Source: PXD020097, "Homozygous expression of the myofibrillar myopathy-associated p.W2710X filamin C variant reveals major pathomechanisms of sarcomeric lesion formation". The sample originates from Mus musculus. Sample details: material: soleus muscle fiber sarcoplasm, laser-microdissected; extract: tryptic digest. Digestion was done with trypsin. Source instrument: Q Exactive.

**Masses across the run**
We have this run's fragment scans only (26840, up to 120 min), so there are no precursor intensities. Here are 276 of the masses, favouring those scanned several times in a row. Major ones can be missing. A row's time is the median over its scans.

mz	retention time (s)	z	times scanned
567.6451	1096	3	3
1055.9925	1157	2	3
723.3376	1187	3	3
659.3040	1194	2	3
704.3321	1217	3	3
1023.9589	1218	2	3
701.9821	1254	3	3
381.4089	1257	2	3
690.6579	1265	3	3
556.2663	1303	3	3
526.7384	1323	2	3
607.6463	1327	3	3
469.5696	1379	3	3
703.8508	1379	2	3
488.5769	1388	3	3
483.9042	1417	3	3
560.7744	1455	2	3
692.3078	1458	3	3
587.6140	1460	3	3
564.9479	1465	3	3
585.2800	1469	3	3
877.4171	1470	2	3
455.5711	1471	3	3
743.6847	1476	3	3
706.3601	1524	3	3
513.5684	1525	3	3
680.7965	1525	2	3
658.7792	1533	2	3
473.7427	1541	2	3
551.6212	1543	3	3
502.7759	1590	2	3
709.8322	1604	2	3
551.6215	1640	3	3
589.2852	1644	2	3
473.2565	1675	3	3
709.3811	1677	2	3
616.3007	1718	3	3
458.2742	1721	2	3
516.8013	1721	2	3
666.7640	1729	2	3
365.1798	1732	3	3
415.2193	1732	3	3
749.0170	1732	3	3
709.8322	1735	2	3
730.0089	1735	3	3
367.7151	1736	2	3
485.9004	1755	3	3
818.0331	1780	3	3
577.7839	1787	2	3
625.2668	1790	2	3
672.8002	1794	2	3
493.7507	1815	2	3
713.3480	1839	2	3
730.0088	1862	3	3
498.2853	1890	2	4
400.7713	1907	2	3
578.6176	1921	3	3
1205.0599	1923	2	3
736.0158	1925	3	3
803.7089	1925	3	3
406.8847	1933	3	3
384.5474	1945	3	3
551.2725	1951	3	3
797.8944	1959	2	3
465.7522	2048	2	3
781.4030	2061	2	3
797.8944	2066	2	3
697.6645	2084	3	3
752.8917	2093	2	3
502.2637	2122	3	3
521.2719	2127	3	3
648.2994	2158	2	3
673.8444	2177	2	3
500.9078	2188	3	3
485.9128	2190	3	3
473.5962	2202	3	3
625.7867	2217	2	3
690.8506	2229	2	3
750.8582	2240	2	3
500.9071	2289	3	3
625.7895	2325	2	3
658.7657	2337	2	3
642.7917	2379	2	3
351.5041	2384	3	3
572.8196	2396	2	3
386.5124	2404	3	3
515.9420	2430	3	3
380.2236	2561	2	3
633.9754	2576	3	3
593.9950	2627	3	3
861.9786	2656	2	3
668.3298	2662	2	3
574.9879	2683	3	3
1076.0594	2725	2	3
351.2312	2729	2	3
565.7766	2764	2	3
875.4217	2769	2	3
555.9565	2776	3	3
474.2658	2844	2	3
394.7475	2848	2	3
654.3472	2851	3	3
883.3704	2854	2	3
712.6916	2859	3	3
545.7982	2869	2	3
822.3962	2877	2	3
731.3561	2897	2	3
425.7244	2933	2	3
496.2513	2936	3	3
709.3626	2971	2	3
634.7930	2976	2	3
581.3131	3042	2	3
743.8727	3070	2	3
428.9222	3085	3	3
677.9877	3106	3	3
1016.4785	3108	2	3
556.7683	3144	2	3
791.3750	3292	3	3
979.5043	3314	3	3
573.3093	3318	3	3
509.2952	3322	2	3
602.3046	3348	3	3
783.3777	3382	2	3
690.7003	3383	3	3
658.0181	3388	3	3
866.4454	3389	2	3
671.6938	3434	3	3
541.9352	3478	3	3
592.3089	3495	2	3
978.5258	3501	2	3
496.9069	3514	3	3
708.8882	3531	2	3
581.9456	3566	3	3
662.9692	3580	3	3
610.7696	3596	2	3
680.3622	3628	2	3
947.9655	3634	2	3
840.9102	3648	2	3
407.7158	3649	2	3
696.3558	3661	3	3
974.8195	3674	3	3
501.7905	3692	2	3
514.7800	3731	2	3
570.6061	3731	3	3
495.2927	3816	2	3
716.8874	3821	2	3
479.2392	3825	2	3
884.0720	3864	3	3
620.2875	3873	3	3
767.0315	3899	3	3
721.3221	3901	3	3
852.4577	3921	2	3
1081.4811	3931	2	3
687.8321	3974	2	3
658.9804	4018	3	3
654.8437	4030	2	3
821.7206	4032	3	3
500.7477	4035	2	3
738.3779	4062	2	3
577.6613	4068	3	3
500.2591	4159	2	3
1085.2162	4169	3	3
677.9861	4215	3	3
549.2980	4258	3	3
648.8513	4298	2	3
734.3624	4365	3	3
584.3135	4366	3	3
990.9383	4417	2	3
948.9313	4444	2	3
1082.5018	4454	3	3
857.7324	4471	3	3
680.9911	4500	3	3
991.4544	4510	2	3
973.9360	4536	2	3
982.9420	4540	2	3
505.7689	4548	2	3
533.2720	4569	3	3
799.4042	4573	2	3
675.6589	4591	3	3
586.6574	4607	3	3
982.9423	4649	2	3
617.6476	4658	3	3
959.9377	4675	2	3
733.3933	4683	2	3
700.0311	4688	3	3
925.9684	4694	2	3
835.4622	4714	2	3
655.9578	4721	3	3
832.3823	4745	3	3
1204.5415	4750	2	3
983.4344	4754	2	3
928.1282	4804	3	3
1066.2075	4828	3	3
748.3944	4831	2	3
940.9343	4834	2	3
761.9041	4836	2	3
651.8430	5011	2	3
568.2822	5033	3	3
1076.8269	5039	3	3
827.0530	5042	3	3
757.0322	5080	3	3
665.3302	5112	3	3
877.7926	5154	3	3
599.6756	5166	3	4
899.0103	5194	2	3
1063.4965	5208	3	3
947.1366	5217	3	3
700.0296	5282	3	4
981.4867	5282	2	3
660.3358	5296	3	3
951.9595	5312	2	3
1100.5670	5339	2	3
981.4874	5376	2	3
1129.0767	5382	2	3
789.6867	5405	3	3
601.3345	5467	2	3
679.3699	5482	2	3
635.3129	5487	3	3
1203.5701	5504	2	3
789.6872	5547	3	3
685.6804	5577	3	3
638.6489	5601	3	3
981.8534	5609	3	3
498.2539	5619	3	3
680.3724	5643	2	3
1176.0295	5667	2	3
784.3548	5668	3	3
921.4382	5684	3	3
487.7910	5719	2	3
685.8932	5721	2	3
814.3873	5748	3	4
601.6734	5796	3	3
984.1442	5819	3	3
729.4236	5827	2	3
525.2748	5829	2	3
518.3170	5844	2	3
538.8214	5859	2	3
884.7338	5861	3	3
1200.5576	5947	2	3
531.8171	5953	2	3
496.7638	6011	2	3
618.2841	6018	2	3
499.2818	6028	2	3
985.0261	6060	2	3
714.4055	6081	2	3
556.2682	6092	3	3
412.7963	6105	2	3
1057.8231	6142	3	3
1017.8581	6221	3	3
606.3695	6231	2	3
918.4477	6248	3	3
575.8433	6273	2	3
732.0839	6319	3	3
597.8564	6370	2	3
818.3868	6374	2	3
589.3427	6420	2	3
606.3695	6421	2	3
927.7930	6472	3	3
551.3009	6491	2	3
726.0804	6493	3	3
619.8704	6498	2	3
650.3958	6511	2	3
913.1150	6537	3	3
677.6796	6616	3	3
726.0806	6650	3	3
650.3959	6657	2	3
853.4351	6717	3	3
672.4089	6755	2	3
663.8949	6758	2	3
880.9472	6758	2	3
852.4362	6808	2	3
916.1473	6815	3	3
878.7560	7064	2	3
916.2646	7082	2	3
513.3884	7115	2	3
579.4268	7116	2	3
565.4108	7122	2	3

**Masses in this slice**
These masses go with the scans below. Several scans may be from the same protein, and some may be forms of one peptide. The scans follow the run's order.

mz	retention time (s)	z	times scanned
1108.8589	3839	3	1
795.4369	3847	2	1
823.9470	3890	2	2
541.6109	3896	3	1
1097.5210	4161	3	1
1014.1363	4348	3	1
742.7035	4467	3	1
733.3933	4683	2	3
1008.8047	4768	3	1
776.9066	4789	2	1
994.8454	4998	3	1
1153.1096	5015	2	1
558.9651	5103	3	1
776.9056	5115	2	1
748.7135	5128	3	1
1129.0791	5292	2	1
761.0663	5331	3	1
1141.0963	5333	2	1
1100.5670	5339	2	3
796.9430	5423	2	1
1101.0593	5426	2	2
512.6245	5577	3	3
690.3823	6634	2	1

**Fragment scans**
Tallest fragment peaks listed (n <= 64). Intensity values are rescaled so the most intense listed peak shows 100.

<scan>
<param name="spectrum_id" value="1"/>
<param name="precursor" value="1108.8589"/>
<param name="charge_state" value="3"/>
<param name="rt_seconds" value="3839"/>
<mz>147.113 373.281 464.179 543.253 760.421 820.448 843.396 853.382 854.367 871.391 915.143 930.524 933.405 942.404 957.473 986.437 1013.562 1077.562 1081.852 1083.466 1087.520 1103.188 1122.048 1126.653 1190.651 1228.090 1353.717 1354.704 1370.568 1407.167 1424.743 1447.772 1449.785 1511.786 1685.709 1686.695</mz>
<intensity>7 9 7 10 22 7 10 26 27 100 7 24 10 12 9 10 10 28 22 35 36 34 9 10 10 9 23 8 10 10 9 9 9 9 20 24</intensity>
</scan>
Ranked matches: {"QREEQAEPDGTEEADKSAYLM[+15.9949]GLNSADLLK": 0.90}
Marked peaks: 147.113 is y1, 373.281 is y3, 543.253 is b4, 760.421 is y7, 820.448 is y15^2, 843.396 is a7, 853.382 is b7-H2O, 854.367 is b7-NH3, 871.391 is b7, 930.524 is y9, 942.404 is b17-NH3^2, 986.437 is b18^2, 1013.562 is y10-CH4SO, 1077.562 is y10, 1083.466 is b9, 1087.520 is precursor-CH4SO^3, 1103.188 is precursor-NH3^3, 1126.653 is y11-CH4SO, 1190.651 is y11, 1353.717 is y12, 1370.568 is b12, 1424.743 is y13, 1447.772 is y14-CH4SO, 1511.786 is y14, 1685.709 is b15

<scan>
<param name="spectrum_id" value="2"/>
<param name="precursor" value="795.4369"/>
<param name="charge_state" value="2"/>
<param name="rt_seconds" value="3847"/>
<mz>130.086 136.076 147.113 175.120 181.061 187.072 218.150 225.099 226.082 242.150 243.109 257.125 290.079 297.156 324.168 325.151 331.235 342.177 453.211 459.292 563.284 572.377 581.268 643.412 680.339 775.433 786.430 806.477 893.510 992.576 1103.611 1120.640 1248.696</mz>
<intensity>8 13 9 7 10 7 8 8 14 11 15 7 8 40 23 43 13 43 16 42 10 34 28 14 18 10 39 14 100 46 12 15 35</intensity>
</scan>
Ranked matches: {"QNVQQVSYAIGALAK": 0.99}
Marked peaks: 130.086 is y1-NH3, 136.076 is imm(Y), 147.113 is y1, 218.150 is y2, 225.099 is b2-H2O, 226.082 is b2-NH3, 242.150 is internal-AIG, 243.109 is b2, 257.125 is internal-QQ, 324.168 is b3-H2O, 325.151 is b3-NH3, 331.235 is y3, 342.177 is b3, 453.211 is b4-NH3, 459.292 is y5, 572.377 is y6, 581.268 is b5-NH3, 643.412 is y7, 680.339 is b6-NH3, 786.430 is precursor-H2O^2, 806.477 is y8, 893.510 is y9, 992.576 is y10, 1103.611 is y11-NH3, 1120.640 is y11, 1248.696 is y12

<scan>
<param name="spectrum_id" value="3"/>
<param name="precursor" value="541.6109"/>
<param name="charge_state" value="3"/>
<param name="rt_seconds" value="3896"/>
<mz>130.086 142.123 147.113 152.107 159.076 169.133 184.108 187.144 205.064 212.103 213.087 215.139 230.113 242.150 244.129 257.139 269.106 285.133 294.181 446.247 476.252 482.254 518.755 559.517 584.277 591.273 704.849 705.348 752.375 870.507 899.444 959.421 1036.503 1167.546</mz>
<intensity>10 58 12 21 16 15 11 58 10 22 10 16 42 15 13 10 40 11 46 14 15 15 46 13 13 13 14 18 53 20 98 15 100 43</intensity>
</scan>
Ranked matches: {"LTGAIMHFGNMK[+27.9949]FK": 0.90}
Marked peaks: 130.086 is y1-NH3, 147.113 is y1, 159.076 is internal-TG, 187.144 is a2, 212.103 is internal-TGA-H2O, 215.139 is b2, 230.113 is internal-TGA, 242.150 is internal-GAI, 257.139 is internal-HF-CO, 269.106 is internal-MH, 285.133 is internal-HF, 294.181 is y2, 518.755 is y8^2, 584.277 is y9^2, 704.849 is y12^2, 705.348 is y12^2 isotope, 752.375 is y6, 899.444 is y7, 1036.503 is y8, 1167.546 is y9

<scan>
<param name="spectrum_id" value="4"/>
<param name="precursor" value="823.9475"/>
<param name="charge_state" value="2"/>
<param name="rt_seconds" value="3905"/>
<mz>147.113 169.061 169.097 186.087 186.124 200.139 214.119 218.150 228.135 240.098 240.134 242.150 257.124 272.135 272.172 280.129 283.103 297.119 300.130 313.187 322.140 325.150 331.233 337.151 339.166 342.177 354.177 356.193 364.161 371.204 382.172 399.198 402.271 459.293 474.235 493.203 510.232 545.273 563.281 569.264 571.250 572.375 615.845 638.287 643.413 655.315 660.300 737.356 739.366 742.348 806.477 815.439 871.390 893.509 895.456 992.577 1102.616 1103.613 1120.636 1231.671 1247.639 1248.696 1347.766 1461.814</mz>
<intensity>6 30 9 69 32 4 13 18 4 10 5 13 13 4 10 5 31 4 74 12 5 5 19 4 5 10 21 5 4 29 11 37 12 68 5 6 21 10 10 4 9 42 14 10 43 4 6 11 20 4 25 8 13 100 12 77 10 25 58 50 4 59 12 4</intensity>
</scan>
Compared with scan 2, the neutral mass is about 57.02 Da heavier. Shared peaks include scan 2's y5, y6, y7, y8, y9, y10, y11 and y12. Moved by the same mass: scan 2's b2 to 300.130 (b3 here), b3 to 399.198 (b4 here).
Ranked matches: {"GQNVQQVSYAIGALAK": 0.99}
Marked peaks: 147.113 is y1, 169.061 is b2-NH3, 186.087 is b2, 186.124 is internal-NV-CO, 200.139 is y2-H2O, 214.119 is internal-NV, 218.150 is y2, 228.135 is internal-VQ, 242.150 is internal-AIG, 257.124 is internal-QQ, 272.135 is a3, 283.103 is b3-NH3, 300.130 is b3, 313.187 is internal-AIGA, 322.140 is internal-SYA, 331.233 is y3, 342.177 is internal-QNV, 356.193 is internal-VQQ, 371.204 is a4, 382.172 is b4-NH3, 399.198 is b4, 402.271 is y4, 459.293 is y5, 510.232 is b5-NH3, 572.375 is y6, 615.845 is y12-H2O^2, 638.287 is b6-NH3, 643.413 is y7, 655.315 is b6, 737.356 is b7-NH3, 806.477 is y8, 815.439 is precursor-NH3^2, 893.509 is y9, 992.577 is y10, 1102.616 is y11-H2O, 1103.613 is y11-NH3, 1120.636 is y11, 1231.671 is y12-NH3, 1248.696 is y12, 1347.766 is y13, 1461.814 is y14

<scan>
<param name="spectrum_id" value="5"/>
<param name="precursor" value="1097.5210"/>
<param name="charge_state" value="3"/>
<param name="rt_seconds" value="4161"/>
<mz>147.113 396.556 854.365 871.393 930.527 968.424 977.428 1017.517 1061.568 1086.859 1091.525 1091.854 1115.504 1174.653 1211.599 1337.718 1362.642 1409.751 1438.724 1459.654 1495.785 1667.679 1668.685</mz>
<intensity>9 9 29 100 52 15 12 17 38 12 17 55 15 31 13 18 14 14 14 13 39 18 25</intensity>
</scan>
Ranked matches: {"QREEQAEPD[-18.0106]GTEEADKSAYLMGLNSADLLK": 0.15, "QREEQAEPDGTEEAD[-18.0106]KSAYLMGLNSADLLK": 0.15, "something else": 0.70}
These differ only in where the modification sits.
Marked peaks, taking the likeliest candidate: 147.113 is y1, 854.365 is b7-NH3, 871.393 is b7, 930.527 is y9, 977.428 is b18^2, 1061.568 is y10, 1091.525 is precursor-H2O^3, 1091.854 is precursor-NH3^3, 1115.504 is b20^2, 1174.653 is y11, 1337.718 is y12, 1459.654 is b27^2, 1495.785 is y14, 1667.679 is b15, 1668.685 is b15 isotope

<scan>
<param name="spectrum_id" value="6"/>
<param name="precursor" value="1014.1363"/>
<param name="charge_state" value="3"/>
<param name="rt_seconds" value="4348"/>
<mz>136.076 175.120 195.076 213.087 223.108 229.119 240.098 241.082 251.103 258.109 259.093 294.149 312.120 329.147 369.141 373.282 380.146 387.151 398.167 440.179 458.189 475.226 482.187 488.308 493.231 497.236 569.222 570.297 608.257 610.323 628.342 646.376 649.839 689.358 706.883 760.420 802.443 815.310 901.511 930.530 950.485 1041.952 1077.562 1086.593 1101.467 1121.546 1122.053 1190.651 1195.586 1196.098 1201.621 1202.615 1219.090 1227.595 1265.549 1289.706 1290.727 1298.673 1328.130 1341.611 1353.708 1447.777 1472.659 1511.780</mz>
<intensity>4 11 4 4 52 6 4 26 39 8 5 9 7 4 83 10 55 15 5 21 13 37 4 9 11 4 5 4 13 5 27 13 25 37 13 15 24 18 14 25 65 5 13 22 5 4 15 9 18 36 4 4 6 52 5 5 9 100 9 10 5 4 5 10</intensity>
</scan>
Compared with scan 1, this peptide measures about 284.17 Da lighter. Recurring here: that scan's y3, y7, y9, y10, y11, y12 and y14. Shifted by that mass: that scan's b4 to 259.093 (b2 here).
Ranked matches: {"EEQAEPDGTEEADKSAYLM[+15.9949]GLNSADLLK": 0.99}
Marked peaks: 136.076 is imm(Y), 241.082 is b2-H2O, 259.093 is b2, 329.147 is internal-EQA, 369.141 is b3-H2O, 373.282 is y3, 387.151 is b3, 440.179 is b4-H2O, 458.189 is b4, 488.308 is y4, 569.222 is b5-H2O, 646.376 is y6, 760.420 is y7, 930.530 is y9, 1077.562 is y10, 1121.546 is y21^2, 1190.651 is y11, 1195.586 is y23-CH4SO^2, 1196.098 is y23-CH4SO^2 isotope, 1227.595 is y23^2, 1289.706 is y12-CH4SO, 1353.708 is y12, 1447.777 is y14-CH4SO, 1511.780 is y14

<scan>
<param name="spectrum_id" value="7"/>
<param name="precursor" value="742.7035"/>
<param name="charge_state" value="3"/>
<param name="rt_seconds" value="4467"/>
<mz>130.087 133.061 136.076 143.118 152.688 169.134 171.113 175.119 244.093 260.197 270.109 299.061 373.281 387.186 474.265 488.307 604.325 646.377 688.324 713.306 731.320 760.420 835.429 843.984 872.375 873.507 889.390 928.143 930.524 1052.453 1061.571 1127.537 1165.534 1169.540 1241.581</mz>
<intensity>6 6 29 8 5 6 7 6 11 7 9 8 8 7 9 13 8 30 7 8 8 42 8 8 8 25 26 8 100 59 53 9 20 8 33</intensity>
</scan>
Compared with scan 6, this peptide measures about 814.30 Da lighter. The peaks in common include that scan's y3, y4, y6, y7 and y9.
Ranked matches: {"GTEEADKSAYLMGLNSADLLK": 0.99}
Marked peaks: 130.087 is y1-NH3, 136.076 is imm(Y), 143.118 is internal-GL-CO, 171.113 is internal-GL, 260.197 is y2, 270.109 is b3-H2O, 373.281 is y3, 387.186 is internal-SADL, 488.307 is y4, 646.377 is y6, 713.306 is b7-H2O, 731.320 is b7, 760.420 is y7, 873.507 is y8, 889.390 is b9, 930.524 is y9, 1052.453 is b10, 1061.571 is y10, 1165.534 is b11

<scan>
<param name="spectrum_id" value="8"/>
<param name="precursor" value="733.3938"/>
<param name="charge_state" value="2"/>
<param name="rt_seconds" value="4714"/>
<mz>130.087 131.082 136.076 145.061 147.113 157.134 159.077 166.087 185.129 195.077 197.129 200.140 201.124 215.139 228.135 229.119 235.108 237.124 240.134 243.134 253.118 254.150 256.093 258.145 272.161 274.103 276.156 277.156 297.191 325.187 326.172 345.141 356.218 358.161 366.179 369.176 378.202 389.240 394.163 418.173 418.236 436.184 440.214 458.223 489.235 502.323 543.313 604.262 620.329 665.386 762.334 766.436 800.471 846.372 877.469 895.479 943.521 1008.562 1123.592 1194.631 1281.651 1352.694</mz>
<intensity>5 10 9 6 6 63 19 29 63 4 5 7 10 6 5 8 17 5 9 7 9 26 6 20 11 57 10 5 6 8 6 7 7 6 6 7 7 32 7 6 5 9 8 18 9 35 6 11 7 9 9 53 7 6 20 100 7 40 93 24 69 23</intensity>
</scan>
Ranked matches: {"LASADIETYLLEK": 0.99}
Marked peaks: 130.087 is y1-NH3, 131.082 is internal-AS-CO, 136.076 is imm(Y), 147.113 is y1, 157.134 is a2, 159.077 is internal-AS, 185.129 is b2, 201.124 is internal-DI-CO, 215.139 is internal-IE-CO, 229.119 is internal-DI, 243.134 is internal-IE, 254.150 is b3-H2O, 256.093 is internal-SAD-H2O, 258.145 is y2-H2O, 272.161 is b3, 274.103 is internal-SAD, 276.156 is y2, 277.156 is internal-YL, 325.187 is b4-H2O, 345.141 is internal-ASAD, 356.218 is internal-LLE, 358.161 is internal-DIE, 378.202 is internal-TYL, 389.240 is y3, 394.163 is internal-ETY, 440.214 is b5-H2O, 458.223 is b5, 502.323 is y4, 665.386 is y5, 766.436 is y6, 877.469 is y7-H2O, 895.479 is y7, 1008.562 is y8, 1123.592 is y9, 1194.631 is y10, 1281.651 is y11, 1352.694 is y12

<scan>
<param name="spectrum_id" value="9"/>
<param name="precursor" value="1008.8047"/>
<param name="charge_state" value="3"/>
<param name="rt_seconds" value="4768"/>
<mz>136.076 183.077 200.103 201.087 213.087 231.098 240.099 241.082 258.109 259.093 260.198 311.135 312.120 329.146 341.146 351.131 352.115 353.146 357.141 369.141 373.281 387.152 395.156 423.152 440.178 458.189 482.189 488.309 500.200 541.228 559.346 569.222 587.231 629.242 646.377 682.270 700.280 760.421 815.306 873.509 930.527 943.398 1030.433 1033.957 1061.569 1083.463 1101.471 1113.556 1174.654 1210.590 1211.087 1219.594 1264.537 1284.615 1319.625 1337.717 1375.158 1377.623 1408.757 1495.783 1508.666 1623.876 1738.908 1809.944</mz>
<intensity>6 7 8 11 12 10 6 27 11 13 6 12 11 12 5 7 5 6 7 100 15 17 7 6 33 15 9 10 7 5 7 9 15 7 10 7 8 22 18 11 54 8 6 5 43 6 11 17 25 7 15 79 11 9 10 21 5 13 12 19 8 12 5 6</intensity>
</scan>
Compared with scan 6, this peptide measures about 15.99 Da lighter. The peaks in common include that scan's b2, b3, b4, y3, y4, y6, y7 and y9. Shifted by that mass, divided by the ion's charge: that scan's y10 to 1061.569, y11 to 1174.654, y12 to 1337.717, y14 to 1495.783, y21^2 to 1113.556.
Ranked matches: {"EEQAEPDGTEEADKSAYLMGLNSADLLK": 0.99}
Marked peaks: 136.076 is imm(Y), 183.077 is internal-AE-H2O, 200.103 is internal-QA, 201.087 is internal-AE, 213.087 is internal-PD, 231.098 is a2, 240.099 is internal-EQ-H2O, 241.082 is b2-H2O, 258.109 is internal-EQ, 259.093 is b2, 260.198 is y2, 311.135 is internal-EQA-H2O, 329.146 is internal-EQA, 369.141 is b3-H2O, 373.281 is y3, 387.152 is b3, 440.178 is b4-H2O, 458.189 is b4, 488.309 is y4, 500.200 is internal-PDGTE, 559.346 is y5, 569.222 is b5-H2O, 587.231 is b5, 629.242 is internal-PDGTEE, 646.377 is y6, 760.421 is y7, 873.509 is y8, 930.527 is y9, 1061.569 is y10, 1113.556 is y21^2, 1174.654 is y11, 1210.590 is y23-H2O^2, 1211.087 is y23-NH3^2, 1219.594 is y23^2, 1319.625 is y25^2, 1337.717 is y12, 1375.158 is y26-NH3^2, 1408.757 is y13, 1495.783 is y14, 1623.876 is y15, 1738.908 is y16, 1809.944 is y17

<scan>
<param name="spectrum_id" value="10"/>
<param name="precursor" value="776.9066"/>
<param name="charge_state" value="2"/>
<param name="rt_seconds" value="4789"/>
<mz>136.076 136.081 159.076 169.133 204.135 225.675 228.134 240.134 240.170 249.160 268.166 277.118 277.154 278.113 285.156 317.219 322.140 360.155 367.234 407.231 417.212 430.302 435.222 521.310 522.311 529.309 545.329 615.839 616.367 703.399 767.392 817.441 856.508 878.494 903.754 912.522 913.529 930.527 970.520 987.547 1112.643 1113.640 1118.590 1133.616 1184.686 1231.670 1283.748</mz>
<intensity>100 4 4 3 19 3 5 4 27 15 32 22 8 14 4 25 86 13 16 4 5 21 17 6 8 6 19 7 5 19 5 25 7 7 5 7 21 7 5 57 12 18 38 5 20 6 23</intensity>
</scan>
Ranked matches: no reliable match

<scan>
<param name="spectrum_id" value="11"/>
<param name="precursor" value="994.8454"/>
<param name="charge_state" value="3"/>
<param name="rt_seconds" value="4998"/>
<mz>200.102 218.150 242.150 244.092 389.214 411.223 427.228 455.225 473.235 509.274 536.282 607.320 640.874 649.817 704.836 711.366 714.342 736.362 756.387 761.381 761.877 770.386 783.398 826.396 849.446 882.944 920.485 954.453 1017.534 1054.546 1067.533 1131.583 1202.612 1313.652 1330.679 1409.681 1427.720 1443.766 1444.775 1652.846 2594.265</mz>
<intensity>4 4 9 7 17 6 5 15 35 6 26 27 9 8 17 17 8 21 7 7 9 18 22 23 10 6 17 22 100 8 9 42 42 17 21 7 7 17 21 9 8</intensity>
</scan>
Ranked matches: {"KDQTPGK[+27.9949]GTLEDQIIQANPALEAFGNAK": 0.90}
Marked peaks: 200.102 is internal-QA, 218.150 is y2, 242.150 is internal-QI, 244.092 is internal-DQ, 389.214 is y4, 411.223 is internal-PALE, 427.228 is internal-IQAN, 455.225 is b4-H2O, 473.235 is b4, 509.274 is y10^2, 536.282 is y5, 607.320 is y6, 649.817 is b12^2, 704.836 is b13-H2O^2, 736.362 is y7, 761.381 is b14-H2O^2, 761.877 is b14-NH3^2, 770.386 is b14^2, 783.398 is b7, 849.446 is y8, 920.485 is y9, 1017.534 is y10, 1054.546 is b10, 1067.533 is b20^2, 1131.583 is y11, 1202.612 is y12, 1313.652 is y13-NH3, 1330.679 is y13, 1427.720 is y27^2, 1443.766 is y14, 1444.775 is y14 isotope, 1652.846 is b15

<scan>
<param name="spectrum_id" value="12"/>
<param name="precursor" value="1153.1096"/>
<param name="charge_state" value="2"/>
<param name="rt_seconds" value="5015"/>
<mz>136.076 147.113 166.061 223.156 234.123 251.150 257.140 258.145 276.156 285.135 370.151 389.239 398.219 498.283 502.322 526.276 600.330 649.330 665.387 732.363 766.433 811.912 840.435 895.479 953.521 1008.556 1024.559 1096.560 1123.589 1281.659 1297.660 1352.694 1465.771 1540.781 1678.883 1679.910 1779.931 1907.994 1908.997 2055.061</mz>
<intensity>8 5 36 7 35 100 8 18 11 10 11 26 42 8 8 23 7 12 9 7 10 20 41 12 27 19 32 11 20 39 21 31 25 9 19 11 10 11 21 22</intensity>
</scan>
Relative to scan 8, this peptide measures about 839.43 Da heavier. Recurring here: scan 8's y4, y5, y6, y7, y8, y9, y11 and y12. Shifted by that mass: scan 8's b2 to 1024.559 (b10 here), b5 to 1297.660 (b13 here).
Ranked matches: {"IHFGATGK[+27.9949]LASADIETYLLEK": 0.90}
Marked peaks: 136.076 is imm(Y), 147.113 is y1, 223.156 is a2, 251.150 is b2, 257.140 is internal-HF-CO, 258.145 is y2-H2O, 276.156 is y2, 285.135 is internal-HF, 389.239 is y3, 398.219 is b3, 498.283 is a5, 502.322 is y4, 526.276 is b5, 649.330 is b13^2, 665.387 is y5, 766.433 is y6, 811.912 is b16-H2O^2, 840.435 is b8, 895.479 is y7, 953.521 is b9, 1008.556 is y8, 1024.559 is b10, 1096.560 is y20^2, 1123.589 is y9, 1281.659 is y11, 1297.660 is b13, 1352.694 is y12, 1465.771 is y13, 1678.883 is y15, 1779.931 is y16, 1907.994 is y18, 1908.997 is y18 isotope, 2055.061 is y19

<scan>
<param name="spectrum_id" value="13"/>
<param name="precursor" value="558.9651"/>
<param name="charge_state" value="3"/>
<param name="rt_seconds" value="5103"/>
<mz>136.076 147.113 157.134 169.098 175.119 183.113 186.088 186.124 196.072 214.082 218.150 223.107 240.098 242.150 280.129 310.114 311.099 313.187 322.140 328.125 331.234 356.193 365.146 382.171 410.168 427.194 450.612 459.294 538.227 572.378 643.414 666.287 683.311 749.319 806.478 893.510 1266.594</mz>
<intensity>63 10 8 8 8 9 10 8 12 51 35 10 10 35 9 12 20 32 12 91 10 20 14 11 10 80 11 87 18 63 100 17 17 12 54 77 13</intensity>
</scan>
Relative to scan 4, this peptide measures about 27.99 Da heavier. Shared peaks include scan 4's y1, y2, y3, y5, y6, y7, y8 and y9. Shifted by that mass: that scan's b2 to 214.082, b3 to 328.125, b4 to 427.194, b6 to 683.311.
Ranked matches: {"[+27.9949]-GQNVQQVSYAIGALAK": 0.70, "something else": 0.30}
Marked peaks: 136.076 is imm(Y), 147.113 is y1, 186.088 is a2, 196.072 is b2-H2O, 214.082 is b2, 218.150 is y2, 242.150 is internal-AIG, 310.114 is b3-H2O, 311.099 is b3-NH3, 313.187 is internal-AIGA, 322.140 is internal-SYA, 328.125 is b3, 331.234 is y3, 356.193 is internal-VQQ, 410.168 is b4-NH3, 427.194 is b4, 459.294 is y5, 538.227 is b5-NH3, 572.378 is y6, 643.414 is y7, 666.287 is b6-NH3, 683.311 is b6, 806.478 is y8, 893.510 is y9

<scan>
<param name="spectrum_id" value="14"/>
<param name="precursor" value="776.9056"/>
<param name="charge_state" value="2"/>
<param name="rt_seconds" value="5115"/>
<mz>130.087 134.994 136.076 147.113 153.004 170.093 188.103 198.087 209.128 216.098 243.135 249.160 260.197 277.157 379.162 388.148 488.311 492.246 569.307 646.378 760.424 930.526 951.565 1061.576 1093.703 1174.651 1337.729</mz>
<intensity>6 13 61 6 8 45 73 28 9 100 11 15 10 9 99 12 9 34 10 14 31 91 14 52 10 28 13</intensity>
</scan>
Compared with scan 7, the neutral mass is about 673.29 Da lighter. The peaks in common include that scan's y2, y4, y6, y7, y9 and y10. Shifted by that mass: that scan's b9 to 216.098 (b2 here), b10 to 379.162 (b3 here), b11 to 492.246 (b4 here).
Ranked matches: {"[+57.0215]-SAYLMGLNSADLLK": 0.70, "something else": 0.30}
Marked peaks: 130.087 is y1-NH3, 136.076 is imm(Y), 147.113 is y1, 188.103 is a2, 198.087 is b2-H2O, 216.098 is b2, 249.160 is internal-YL-CO, 260.197 is y2, 277.157 is internal-YL, 379.162 is b3, 388.148 is internal-NSAD, 488.311 is y4, 492.246 is b4, 646.378 is y6, 760.424 is y7, 930.526 is y9, 1061.576 is y10, 1174.651 is y11

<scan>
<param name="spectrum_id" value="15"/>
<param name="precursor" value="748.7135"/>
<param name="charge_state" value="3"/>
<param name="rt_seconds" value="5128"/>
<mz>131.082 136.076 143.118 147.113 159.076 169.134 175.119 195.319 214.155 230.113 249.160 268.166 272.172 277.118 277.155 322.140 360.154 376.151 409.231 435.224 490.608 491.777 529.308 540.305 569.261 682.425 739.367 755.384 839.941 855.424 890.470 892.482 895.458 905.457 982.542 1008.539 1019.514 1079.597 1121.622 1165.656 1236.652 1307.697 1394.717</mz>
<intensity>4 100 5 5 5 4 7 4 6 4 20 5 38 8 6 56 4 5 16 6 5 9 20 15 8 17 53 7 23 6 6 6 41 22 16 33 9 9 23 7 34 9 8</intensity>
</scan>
Ranked matches: {"SAYLMGLNSADLLK[+27.9949]GLC[+57.0215]HPR": 0.90}
Marked peaks: 131.082 is a2, 136.076 is imm(Y), 159.076 is b2, 175.119 is y1, 249.160 is internal-YL-CO, 272.172 is y2, 277.155 is internal-YL, 322.140 is b3, 409.231 is y3, 435.224 is b4, 569.261 is y4, 739.367 is y6, 839.941 is y15^2, 895.458 is y7, 905.457 is y16^2, 1008.539 is y8, 1121.622 is y9, 1236.652 is y10, 1307.697 is y11, 1394.717 is y12

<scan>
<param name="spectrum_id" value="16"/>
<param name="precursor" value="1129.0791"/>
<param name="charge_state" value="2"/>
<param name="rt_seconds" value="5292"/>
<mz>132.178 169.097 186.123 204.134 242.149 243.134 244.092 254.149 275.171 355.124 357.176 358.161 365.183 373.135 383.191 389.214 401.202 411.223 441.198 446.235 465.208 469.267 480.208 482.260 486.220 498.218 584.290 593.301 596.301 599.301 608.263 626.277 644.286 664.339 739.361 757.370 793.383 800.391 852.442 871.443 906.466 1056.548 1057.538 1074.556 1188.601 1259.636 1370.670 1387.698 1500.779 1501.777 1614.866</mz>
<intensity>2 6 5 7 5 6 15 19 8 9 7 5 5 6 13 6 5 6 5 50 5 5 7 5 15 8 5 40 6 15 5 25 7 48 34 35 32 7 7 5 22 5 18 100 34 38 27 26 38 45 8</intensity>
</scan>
Ranked matches: not identified

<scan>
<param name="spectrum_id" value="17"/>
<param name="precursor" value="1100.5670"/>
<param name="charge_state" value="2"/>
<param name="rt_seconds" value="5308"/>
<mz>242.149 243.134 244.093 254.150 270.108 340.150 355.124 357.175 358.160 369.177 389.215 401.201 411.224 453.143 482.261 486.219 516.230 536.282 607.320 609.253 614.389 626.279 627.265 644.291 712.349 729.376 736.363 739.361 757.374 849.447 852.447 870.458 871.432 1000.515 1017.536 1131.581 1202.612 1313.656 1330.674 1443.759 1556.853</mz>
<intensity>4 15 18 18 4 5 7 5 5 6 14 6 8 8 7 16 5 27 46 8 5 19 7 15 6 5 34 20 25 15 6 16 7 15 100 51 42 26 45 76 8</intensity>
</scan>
Against scan 11, this peptide measures about 782.39 Da lighter. Shared peaks include scan 11's y6, y7, y8, y10, y11, y12, y13 and y14. Moved by the same mass: that scan's b15 to 870.458 (b8 here).
Ranked matches: {"GTLEDQIIQANPALEAFGNAK": 0.99}
Marked peaks: 242.149 is internal-QI, 243.134 is internal-LE, 244.093 is internal-DQ, 254.150 is b3-H2O, 340.150 is internal-LED-H2O, 357.175 is internal-DQI, 358.160 is internal-LED, 389.215 is y4, 401.201 is b4, 411.224 is internal-PALE, 482.261 is internal-PALEA, 486.219 is internal-LEDQ, 516.230 is b5, 536.282 is y5, 607.320 is y6, 626.279 is b6-H2O, 627.265 is b6-NH3, 644.291 is b6, 729.376 is a7, 736.363 is y7, 739.361 is b7-H2O, 757.374 is b7, 849.447 is y8, 852.447 is b8-H2O, 870.458 is b8, 1000.515 is y10-NH3, 1017.536 is y10, 1131.581 is y11, 1202.612 is y12, 1313.656 is y13-NH3, 1330.674 is y13, 1443.759 is y14, 1556.853 is y15

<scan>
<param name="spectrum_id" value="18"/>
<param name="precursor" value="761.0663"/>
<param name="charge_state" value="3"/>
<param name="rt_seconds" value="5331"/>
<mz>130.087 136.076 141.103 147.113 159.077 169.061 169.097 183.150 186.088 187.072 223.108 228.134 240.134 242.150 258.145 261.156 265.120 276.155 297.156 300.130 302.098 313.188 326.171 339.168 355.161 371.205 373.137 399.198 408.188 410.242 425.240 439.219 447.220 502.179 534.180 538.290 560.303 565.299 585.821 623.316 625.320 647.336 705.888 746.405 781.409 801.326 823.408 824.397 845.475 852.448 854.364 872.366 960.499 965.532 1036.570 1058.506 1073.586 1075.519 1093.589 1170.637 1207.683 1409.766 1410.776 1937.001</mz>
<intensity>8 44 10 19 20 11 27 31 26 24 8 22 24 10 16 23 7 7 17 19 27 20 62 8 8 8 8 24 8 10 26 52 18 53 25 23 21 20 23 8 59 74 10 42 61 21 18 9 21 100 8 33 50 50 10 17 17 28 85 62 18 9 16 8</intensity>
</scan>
Compared with scan 4, this peptide measures about 634.30 Da heavier. Shared peaks include that scan's b2, b3, b4 and y1. Shifted by that mass: that scan's y2 to 852.448 (y7 here), y3 to 965.532 (y8 here), y4 to 1036.570 (y9 here), y5 to 1093.589 (y10 here).
Ranked matches: {"GQNVQQVSYAIGALAK[+27.9949]SVYEK": 0.90}
Marked peaks: 130.087 is y1-NH3, 136.076 is imm(Y), 147.113 is y1, 169.061 is b2-NH3, 186.088 is b2, 228.134 is internal-VQ, 242.150 is internal-AIG, 258.145 is y2-H2O, 276.155 is y2, 300.130 is b3, 313.188 is internal-AIGA, 371.205 is a4, 399.198 is b4, 439.219 is y3, 538.290 is y4, 625.320 is y5, 781.409 is y6, 823.408 is b8-H2O, 824.397 is b8-NH3, 852.448 is y7, 965.532 is y8, 1036.570 is y9, 1075.519 is b10, 1093.589 is y10

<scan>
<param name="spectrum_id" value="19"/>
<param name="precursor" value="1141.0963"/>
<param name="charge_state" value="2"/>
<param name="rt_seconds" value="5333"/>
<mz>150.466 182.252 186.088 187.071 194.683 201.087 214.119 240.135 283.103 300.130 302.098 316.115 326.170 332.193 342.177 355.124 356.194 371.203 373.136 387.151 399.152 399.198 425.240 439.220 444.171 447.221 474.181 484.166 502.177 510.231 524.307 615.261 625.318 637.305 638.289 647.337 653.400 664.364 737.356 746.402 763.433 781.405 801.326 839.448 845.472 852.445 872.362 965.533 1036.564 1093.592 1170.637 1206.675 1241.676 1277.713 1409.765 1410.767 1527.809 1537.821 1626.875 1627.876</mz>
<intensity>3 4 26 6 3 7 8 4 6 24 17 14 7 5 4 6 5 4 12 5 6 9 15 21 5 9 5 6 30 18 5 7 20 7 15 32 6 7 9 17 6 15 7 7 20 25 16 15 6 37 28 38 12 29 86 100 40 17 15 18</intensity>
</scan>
Same neutral mass as scan 18, in a different charge state and at about the same time. Shared peaks include that scan's b4, y3, y5, y6, y7, y8, y9 and y10.
Ranked matches: {"GQNVQQVSYAIGALAK[+27.9949]SVYEK": 0.90}
Marked peaks: 186.088 is b2, 283.103 is b3-NH3, 300.130 is b3, 342.177 is internal-QNV, 356.194 is internal-VQQ, 371.203 is a4, 399.198 is b4, 439.220 is y3, 510.231 is b5-NH3, 625.318 is y5, 637.305 is b6-H2O, 638.289 is b6-NH3, 737.356 is b7-NH3, 781.405 is y6, 852.445 is y7, 965.533 is y8, 1036.564 is y9, 1093.592 is y10, 1206.675 is y11, 1277.713 is y12, 1527.809 is y14, 1626.875 is y15, 1627.876 is y15 isotope

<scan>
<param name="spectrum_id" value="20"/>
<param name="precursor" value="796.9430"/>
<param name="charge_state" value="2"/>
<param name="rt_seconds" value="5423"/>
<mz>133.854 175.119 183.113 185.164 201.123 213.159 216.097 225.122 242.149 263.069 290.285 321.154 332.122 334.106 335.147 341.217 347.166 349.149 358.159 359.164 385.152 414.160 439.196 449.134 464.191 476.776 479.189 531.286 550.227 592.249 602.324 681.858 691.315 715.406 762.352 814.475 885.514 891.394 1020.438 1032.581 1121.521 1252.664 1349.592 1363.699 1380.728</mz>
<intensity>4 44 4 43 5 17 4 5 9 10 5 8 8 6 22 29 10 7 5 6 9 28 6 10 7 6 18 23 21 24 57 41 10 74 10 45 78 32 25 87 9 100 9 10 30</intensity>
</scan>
Ranked matches: none found

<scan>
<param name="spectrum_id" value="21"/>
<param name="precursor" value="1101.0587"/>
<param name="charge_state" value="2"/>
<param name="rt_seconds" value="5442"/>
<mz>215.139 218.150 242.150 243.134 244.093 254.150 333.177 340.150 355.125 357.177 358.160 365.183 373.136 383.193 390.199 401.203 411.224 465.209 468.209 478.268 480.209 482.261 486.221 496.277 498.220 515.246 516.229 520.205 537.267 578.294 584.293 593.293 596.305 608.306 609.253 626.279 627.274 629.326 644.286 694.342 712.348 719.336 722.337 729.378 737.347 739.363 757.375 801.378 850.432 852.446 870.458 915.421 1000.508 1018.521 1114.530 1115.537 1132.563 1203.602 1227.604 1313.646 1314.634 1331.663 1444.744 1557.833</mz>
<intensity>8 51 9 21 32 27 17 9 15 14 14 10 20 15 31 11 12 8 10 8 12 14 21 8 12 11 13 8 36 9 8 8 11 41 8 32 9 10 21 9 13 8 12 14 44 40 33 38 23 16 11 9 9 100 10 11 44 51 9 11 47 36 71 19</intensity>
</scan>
Compared with scan 17, the neutral mass is about 0.98 Da heavier. Shared peaks include that scan's b4, b5, b6, b7 and b8. Shifted by that mass: scan 17's y4 to 390.199, y5 to 537.267, y6 to 608.306, y7 to 737.347, y8 to 850.432.
Ranked matches: {"GTLEDQIIQANPALEAFGN[+0.9840]AK": 0.99}
Marked peaks: 215.139 is internal-TL, 218.150 is y2, 242.150 is internal-QI, 243.134 is internal-LE, 244.093 is internal-DQ, 254.150 is b3-H2O, 333.177 is y3, 340.150 is internal-LED-H2O, 355.125 is internal-EDQ-H2O, 357.177 is internal-DQI, 358.160 is internal-LED, 373.136 is internal-EDQ, 383.193 is b4-H2O, 390.199 is y4, 401.203 is b4, 411.224 is internal-PALE, 482.261 is internal-PALEA, 486.221 is internal-LEDQ, 498.220 is b5-H2O, 516.229 is b5, 537.267 is y5, 593.293 is y12-H2O^2, 608.306 is y6, 626.279 is b6-H2O, 629.326 is internal-PALEAF, 644.286 is b6, 719.336 is y7-H2O, 729.378 is a7, 737.347 is y7, 739.363 is b7-H2O, 757.375 is b7, 850.432 is y8, 852.446 is b8-H2O, 870.458 is b8, 1000.508 is y10-H2O, 1018.521 is y10, 1115.537 is y11-NH3, 1132.563 is y11, 1203.602 is y12, 1313.646 is y13-H2O, 1314.634 is y13-NH3, 1331.663 is y13, 1444.744 is y14, 1557.833 is y15

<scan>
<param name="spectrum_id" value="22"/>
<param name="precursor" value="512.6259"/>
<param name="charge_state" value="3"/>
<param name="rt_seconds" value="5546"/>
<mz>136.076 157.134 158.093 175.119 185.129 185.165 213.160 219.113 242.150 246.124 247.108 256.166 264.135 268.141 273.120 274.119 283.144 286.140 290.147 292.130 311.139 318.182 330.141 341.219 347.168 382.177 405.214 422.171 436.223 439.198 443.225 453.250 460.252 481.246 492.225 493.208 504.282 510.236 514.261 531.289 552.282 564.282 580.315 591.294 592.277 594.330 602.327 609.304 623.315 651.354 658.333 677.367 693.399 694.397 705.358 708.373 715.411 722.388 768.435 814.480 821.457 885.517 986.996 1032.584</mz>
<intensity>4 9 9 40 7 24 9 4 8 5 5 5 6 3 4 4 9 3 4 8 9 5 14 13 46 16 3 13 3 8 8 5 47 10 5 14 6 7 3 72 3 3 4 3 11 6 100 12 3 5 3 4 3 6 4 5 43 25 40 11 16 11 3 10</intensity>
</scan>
Ranked matches: {"VIQYFAVIAAIGDR": 0.99}
Marked peaks: 136.076 is imm(Y), 157.134 is internal-IA-CO, 158.093 is y1-NH3, 175.119 is y1, 185.129 is internal-IA, 185.165 is a2, 213.160 is b2, 219.113 is internal-FA, 242.150 is internal-IQ, 256.166 is internal-IAA, 264.135 is internal-QY-CO, 273.120 is y2-NH3, 283.144 is internal-YF-CO, 286.140 is internal-IGD, 290.147 is y2, 292.130 is internal-QY, 311.139 is internal-YF, 318.182 is internal-FAV, 330.141 is y3-NH3, 341.219 is b3, 347.168 is y3, 382.177 is internal-YFA, 405.214 is internal-IQY, 439.198 is internal-QYF, 443.225 is y4-NH3, 460.252 is y4, 481.246 is internal-YFAV, 504.282 is b4, 510.236 is internal-QYFA, 514.261 is y5-NH3, 531.289 is y5, 552.282 is internal-IQYF, 602.327 is y6, 651.354 is b5, 694.397 is a6, 705.358 is b6-NH3, 715.411 is y7, 722.388 is b6, 768.435 is precursor^2, 814.480 is y8, 821.457 is b7, 885.517 is y9, 1032.584 is y10

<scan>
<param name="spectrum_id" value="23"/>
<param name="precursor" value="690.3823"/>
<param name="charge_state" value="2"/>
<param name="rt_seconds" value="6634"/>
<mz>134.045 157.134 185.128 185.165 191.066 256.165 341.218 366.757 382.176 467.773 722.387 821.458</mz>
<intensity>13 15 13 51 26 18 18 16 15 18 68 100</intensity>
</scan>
Compared with scan 22, the neutral mass is about 156.11 Da lighter. Recurring here: that scan's b3, b6 and b7. Moved by the same mass: scan 22's y2 to 134.045 (y1 here), y3 to 191.066 (y2 here).
Ranked matches: {"VIQYFAVIAAIGD": 0.90}
Marked peaks: 134.045 is y1, 157.134 is internal-IA-CO, 185.128 is internal-IA, 185.165 is a2, 191.066 is y2, 256.165 is internal-IAA, 341.218 is b3, 382.176 is internal-YFA, 722.387 is b6, 821.458 is b7

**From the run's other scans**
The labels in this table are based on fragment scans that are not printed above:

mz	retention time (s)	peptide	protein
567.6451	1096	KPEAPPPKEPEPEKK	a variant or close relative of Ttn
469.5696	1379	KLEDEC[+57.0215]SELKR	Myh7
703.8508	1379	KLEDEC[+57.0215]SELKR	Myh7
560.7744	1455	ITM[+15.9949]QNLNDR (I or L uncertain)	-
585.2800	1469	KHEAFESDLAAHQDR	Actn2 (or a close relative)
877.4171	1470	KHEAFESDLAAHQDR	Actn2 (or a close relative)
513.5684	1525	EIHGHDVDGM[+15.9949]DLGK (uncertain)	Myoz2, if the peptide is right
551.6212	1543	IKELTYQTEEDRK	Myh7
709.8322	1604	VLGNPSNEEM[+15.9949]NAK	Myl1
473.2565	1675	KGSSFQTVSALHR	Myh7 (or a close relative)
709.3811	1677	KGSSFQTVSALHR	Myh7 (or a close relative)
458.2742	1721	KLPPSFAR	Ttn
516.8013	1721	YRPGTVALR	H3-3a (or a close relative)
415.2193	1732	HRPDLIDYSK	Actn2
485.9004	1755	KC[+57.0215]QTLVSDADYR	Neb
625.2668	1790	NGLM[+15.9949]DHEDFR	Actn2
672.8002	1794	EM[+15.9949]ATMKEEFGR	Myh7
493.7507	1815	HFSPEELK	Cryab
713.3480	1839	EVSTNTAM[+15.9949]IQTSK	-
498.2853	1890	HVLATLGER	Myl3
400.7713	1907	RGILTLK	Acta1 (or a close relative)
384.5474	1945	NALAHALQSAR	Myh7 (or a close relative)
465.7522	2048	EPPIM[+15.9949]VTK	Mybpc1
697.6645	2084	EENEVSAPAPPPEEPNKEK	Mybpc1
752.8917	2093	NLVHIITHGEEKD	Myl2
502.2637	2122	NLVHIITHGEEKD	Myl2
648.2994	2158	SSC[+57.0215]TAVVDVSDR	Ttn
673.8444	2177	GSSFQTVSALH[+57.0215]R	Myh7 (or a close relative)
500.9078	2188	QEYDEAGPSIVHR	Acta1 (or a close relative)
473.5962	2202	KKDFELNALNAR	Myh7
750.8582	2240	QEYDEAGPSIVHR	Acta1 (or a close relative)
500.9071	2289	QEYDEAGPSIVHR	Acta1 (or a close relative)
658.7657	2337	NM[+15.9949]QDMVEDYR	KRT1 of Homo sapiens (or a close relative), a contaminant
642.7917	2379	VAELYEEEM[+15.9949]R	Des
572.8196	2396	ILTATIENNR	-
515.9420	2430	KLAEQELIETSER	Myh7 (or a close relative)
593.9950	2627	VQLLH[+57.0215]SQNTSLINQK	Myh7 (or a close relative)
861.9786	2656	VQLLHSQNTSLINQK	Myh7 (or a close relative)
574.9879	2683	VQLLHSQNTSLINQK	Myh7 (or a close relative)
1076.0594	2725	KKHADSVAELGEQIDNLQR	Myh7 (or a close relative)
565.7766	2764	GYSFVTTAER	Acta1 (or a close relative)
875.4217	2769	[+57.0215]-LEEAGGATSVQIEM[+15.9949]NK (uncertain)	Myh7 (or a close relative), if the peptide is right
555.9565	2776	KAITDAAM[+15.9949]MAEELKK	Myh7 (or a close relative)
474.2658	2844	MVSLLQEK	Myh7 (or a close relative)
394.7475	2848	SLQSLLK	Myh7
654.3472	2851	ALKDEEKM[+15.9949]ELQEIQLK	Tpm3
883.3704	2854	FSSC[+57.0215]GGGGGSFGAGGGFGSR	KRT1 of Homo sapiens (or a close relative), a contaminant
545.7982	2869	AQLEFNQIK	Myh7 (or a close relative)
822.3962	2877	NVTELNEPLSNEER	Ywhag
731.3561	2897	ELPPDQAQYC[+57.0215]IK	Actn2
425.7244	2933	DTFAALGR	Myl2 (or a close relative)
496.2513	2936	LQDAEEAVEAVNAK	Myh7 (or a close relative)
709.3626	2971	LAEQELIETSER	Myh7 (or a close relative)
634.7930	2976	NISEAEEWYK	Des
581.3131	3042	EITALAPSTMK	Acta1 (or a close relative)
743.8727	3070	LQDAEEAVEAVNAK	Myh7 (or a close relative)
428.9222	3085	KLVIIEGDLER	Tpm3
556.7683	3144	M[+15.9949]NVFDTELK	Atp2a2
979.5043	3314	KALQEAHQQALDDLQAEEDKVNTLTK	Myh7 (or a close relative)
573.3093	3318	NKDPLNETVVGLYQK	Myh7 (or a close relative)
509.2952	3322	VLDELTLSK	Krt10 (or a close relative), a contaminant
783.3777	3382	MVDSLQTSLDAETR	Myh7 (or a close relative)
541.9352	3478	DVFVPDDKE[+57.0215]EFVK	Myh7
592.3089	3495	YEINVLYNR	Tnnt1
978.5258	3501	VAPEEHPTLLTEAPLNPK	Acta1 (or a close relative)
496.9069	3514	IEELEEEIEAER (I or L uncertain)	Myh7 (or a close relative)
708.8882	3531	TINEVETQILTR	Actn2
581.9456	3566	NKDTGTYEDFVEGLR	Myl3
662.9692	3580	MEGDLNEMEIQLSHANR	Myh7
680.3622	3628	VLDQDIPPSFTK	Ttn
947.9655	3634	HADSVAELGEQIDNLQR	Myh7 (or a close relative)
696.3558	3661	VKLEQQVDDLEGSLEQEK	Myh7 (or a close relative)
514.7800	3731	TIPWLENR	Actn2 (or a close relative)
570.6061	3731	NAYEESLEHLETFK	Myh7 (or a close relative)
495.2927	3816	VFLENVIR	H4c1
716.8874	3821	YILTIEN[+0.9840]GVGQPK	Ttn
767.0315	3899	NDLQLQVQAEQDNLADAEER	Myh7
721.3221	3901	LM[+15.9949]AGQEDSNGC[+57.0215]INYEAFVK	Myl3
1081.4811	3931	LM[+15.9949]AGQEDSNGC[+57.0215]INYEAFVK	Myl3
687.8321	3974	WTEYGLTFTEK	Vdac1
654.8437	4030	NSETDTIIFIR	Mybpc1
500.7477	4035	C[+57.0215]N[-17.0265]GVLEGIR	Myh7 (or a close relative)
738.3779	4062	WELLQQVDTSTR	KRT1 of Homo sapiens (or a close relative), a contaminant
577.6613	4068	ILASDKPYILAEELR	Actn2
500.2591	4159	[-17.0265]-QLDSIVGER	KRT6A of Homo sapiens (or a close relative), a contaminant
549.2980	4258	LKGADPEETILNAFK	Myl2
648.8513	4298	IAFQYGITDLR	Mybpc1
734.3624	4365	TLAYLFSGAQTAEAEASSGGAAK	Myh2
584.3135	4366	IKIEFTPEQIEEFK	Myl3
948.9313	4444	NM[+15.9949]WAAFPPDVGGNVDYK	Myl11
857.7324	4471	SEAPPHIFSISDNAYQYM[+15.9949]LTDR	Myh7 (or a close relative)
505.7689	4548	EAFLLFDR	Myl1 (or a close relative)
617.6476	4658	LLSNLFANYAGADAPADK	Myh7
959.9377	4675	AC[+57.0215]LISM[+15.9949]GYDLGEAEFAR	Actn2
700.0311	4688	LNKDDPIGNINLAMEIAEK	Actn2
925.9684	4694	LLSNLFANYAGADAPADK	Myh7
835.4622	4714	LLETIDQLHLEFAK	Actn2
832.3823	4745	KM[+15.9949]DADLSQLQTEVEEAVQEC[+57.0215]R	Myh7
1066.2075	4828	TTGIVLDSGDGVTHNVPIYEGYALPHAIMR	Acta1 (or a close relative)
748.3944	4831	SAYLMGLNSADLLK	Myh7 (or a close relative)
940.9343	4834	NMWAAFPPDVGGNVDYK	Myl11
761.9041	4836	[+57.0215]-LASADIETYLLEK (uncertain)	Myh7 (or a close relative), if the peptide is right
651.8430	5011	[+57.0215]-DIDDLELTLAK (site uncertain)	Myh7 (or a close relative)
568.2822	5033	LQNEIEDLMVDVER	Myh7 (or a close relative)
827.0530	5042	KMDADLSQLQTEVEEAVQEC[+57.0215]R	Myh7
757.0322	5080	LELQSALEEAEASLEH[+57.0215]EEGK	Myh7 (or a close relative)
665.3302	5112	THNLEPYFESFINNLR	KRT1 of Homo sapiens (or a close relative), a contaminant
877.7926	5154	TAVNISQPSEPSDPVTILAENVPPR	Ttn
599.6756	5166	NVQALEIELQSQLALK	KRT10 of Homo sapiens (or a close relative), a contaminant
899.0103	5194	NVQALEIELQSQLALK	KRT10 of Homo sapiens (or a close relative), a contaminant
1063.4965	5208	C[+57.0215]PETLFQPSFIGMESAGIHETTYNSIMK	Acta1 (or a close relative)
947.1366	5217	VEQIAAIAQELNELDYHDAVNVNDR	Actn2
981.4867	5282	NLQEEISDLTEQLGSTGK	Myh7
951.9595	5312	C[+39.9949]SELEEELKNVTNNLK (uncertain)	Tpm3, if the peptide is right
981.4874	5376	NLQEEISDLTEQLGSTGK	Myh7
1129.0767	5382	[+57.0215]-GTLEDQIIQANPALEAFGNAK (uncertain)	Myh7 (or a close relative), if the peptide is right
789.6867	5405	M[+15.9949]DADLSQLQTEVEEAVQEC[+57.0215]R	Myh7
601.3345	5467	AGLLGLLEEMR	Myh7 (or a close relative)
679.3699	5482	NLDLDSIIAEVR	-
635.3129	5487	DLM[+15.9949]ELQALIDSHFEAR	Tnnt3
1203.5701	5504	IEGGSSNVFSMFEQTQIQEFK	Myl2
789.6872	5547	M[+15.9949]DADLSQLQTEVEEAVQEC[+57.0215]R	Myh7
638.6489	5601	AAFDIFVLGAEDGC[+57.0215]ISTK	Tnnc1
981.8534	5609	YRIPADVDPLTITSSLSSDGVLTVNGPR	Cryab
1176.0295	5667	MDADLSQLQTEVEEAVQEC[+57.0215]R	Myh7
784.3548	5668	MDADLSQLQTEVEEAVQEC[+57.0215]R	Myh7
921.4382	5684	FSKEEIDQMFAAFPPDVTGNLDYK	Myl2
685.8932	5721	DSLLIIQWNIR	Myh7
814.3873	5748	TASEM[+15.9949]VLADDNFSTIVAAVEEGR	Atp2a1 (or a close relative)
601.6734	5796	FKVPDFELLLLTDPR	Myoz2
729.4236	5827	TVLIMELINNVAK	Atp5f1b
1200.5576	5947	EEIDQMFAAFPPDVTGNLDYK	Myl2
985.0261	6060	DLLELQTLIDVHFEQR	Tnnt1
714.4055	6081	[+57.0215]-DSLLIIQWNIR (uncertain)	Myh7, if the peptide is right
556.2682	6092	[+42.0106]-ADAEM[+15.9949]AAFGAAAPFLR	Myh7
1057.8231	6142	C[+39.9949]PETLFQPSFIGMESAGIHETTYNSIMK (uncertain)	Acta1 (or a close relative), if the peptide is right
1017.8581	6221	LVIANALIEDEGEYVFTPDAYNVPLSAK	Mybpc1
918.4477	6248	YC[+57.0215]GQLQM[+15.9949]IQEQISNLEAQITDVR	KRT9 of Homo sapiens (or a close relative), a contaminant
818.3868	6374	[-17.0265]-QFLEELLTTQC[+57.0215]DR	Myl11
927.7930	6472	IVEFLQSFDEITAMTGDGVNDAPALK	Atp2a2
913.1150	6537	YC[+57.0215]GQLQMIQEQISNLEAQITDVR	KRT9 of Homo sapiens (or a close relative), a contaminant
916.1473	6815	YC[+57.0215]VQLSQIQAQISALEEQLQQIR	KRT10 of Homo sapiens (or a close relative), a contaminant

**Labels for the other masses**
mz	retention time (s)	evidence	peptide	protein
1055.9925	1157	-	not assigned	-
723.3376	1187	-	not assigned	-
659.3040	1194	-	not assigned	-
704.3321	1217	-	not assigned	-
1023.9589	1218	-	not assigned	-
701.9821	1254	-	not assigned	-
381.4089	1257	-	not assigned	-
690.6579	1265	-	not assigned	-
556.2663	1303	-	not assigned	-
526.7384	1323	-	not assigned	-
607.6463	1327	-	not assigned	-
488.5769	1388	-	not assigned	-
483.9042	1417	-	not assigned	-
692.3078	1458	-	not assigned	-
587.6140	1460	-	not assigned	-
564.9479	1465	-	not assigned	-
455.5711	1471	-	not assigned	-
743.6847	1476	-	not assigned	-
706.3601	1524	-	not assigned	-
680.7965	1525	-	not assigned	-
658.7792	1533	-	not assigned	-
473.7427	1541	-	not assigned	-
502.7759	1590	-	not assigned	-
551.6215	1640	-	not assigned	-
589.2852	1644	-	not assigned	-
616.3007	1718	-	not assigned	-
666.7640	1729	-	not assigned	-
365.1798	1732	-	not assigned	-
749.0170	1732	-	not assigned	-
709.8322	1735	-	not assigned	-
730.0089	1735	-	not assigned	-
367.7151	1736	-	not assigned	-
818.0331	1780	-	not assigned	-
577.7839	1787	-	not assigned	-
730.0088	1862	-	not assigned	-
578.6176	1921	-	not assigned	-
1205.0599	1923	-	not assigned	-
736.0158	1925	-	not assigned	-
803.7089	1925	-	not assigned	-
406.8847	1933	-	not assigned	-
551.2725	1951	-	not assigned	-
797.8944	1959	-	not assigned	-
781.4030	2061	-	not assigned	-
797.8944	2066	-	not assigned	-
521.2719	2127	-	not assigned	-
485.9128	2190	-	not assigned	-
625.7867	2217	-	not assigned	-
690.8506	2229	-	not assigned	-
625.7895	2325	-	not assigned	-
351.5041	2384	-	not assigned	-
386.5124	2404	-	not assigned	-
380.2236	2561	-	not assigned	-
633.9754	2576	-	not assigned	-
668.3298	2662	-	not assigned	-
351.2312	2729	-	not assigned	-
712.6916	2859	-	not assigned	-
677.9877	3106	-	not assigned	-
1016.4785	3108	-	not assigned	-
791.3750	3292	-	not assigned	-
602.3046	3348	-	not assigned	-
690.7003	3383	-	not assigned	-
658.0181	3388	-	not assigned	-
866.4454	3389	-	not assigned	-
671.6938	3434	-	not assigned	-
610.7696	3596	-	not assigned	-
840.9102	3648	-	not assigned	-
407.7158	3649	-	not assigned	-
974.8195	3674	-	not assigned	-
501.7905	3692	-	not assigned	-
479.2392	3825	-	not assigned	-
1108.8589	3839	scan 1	QREEQAEPDGTEEADKSAYLM[+15.9949]GLNSADLLK	Myh7
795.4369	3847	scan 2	QNVQQVSYAIGALAK	Myh7
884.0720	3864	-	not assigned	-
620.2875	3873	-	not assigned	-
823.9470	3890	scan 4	GQNVQQVSYAIGALAK	Myh7
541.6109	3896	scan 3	LTGAIMHFGNMK[+27.9949]FK	Myh7
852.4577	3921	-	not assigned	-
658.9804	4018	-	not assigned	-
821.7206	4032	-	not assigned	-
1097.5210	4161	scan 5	QREEQAEPD[-18.0106]GTEEADKSAYLMGLNSADLLK (only a guess)	Myh7, if the peptide is right
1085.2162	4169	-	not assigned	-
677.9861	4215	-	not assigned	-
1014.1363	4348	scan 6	EEQAEPDGTEEADKSAYLM[+15.9949]GLNSADLLK	Myh7
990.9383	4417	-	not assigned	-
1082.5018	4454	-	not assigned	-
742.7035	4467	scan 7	GTEEADKSAYLMGLNSADLLK	Myh7
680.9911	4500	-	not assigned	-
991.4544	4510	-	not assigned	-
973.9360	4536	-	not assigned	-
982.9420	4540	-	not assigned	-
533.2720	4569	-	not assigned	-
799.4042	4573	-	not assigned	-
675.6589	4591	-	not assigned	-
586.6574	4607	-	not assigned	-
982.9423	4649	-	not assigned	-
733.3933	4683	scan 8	LASADIETYLLEK	Myh7 (or a close relative)
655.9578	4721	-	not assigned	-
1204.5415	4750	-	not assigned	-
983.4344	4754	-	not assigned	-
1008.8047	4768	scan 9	EEQAEPDGTEEADKSAYLMGLNSADLLK	Myh7
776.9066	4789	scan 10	not assigned	-
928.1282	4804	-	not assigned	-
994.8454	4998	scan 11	KDQTPGK[+27.9949]GTLEDQIIQANPALEAFGNAK	Myh7
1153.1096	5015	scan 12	IHFGATGK[+27.9949]LASADIETYLLEK	Myh7 (or a close relative)
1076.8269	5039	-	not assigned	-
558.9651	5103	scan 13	[+27.9949]-GQNVQQVSYAIGALAK (uncertain)	Myh7, if the peptide is right
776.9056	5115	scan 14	[+57.0215]-SAYLMGLNSADLLK (uncertain)	Myh7 (or a close relative), if the peptide is right
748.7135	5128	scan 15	SAYLMGLNSADLLK[+27.9949]GLC[+57.0215]HPR	Myh7 (or a close relative)
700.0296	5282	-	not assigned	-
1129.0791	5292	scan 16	not assigned	-
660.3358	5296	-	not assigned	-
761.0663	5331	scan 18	GQNVQQVSYAIGALAK[+27.9949]SVYEK	Myh7
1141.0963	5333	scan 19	GQNVQQVSYAIGALAK[+27.9949]SVYEK	Myh7
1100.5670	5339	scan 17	GTLEDQIIQANPALEAFGNAK	Myh7 (or a close relative)
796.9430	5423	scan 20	not assigned	-
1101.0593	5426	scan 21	GTLEDQIIQANPALEAFGN[+0.9840]AK	Myh7 (or a close relative)
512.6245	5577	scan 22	VIQYFAVIAAIGDR	Myh7
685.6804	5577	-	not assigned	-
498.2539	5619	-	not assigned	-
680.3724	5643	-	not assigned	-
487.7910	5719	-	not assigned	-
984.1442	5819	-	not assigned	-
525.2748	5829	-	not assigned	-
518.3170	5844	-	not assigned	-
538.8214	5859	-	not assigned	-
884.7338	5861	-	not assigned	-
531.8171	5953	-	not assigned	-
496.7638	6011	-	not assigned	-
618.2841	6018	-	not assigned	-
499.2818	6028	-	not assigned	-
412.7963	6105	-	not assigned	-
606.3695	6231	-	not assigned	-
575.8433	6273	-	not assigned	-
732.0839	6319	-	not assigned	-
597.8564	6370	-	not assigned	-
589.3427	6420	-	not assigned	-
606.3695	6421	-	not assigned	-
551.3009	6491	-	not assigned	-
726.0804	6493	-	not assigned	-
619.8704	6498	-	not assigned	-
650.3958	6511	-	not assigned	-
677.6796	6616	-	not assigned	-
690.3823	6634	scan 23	VIQYFAVIAAIGD	Myh7
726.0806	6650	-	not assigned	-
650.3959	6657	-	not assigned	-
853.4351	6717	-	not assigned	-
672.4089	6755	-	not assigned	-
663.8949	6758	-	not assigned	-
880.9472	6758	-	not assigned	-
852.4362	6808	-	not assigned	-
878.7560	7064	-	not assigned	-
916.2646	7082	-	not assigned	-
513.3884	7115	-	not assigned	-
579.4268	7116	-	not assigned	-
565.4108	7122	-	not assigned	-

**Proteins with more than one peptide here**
- Scans 1, 2, 3, 4, 6, 7, 8, 9, 11, 12, 15, 17, 18, 19, 21, 22 and 23: 14 peptides of Myosin-7 (Myh7, Q91Z83). These scans cover residues 191-204, 207-234, 250-270, 352-365, 368-403 and 414-434 of its 1935 residues. 4 of the peptides could also come from a close relative. Scans 5, 13 and 14 may belong here too.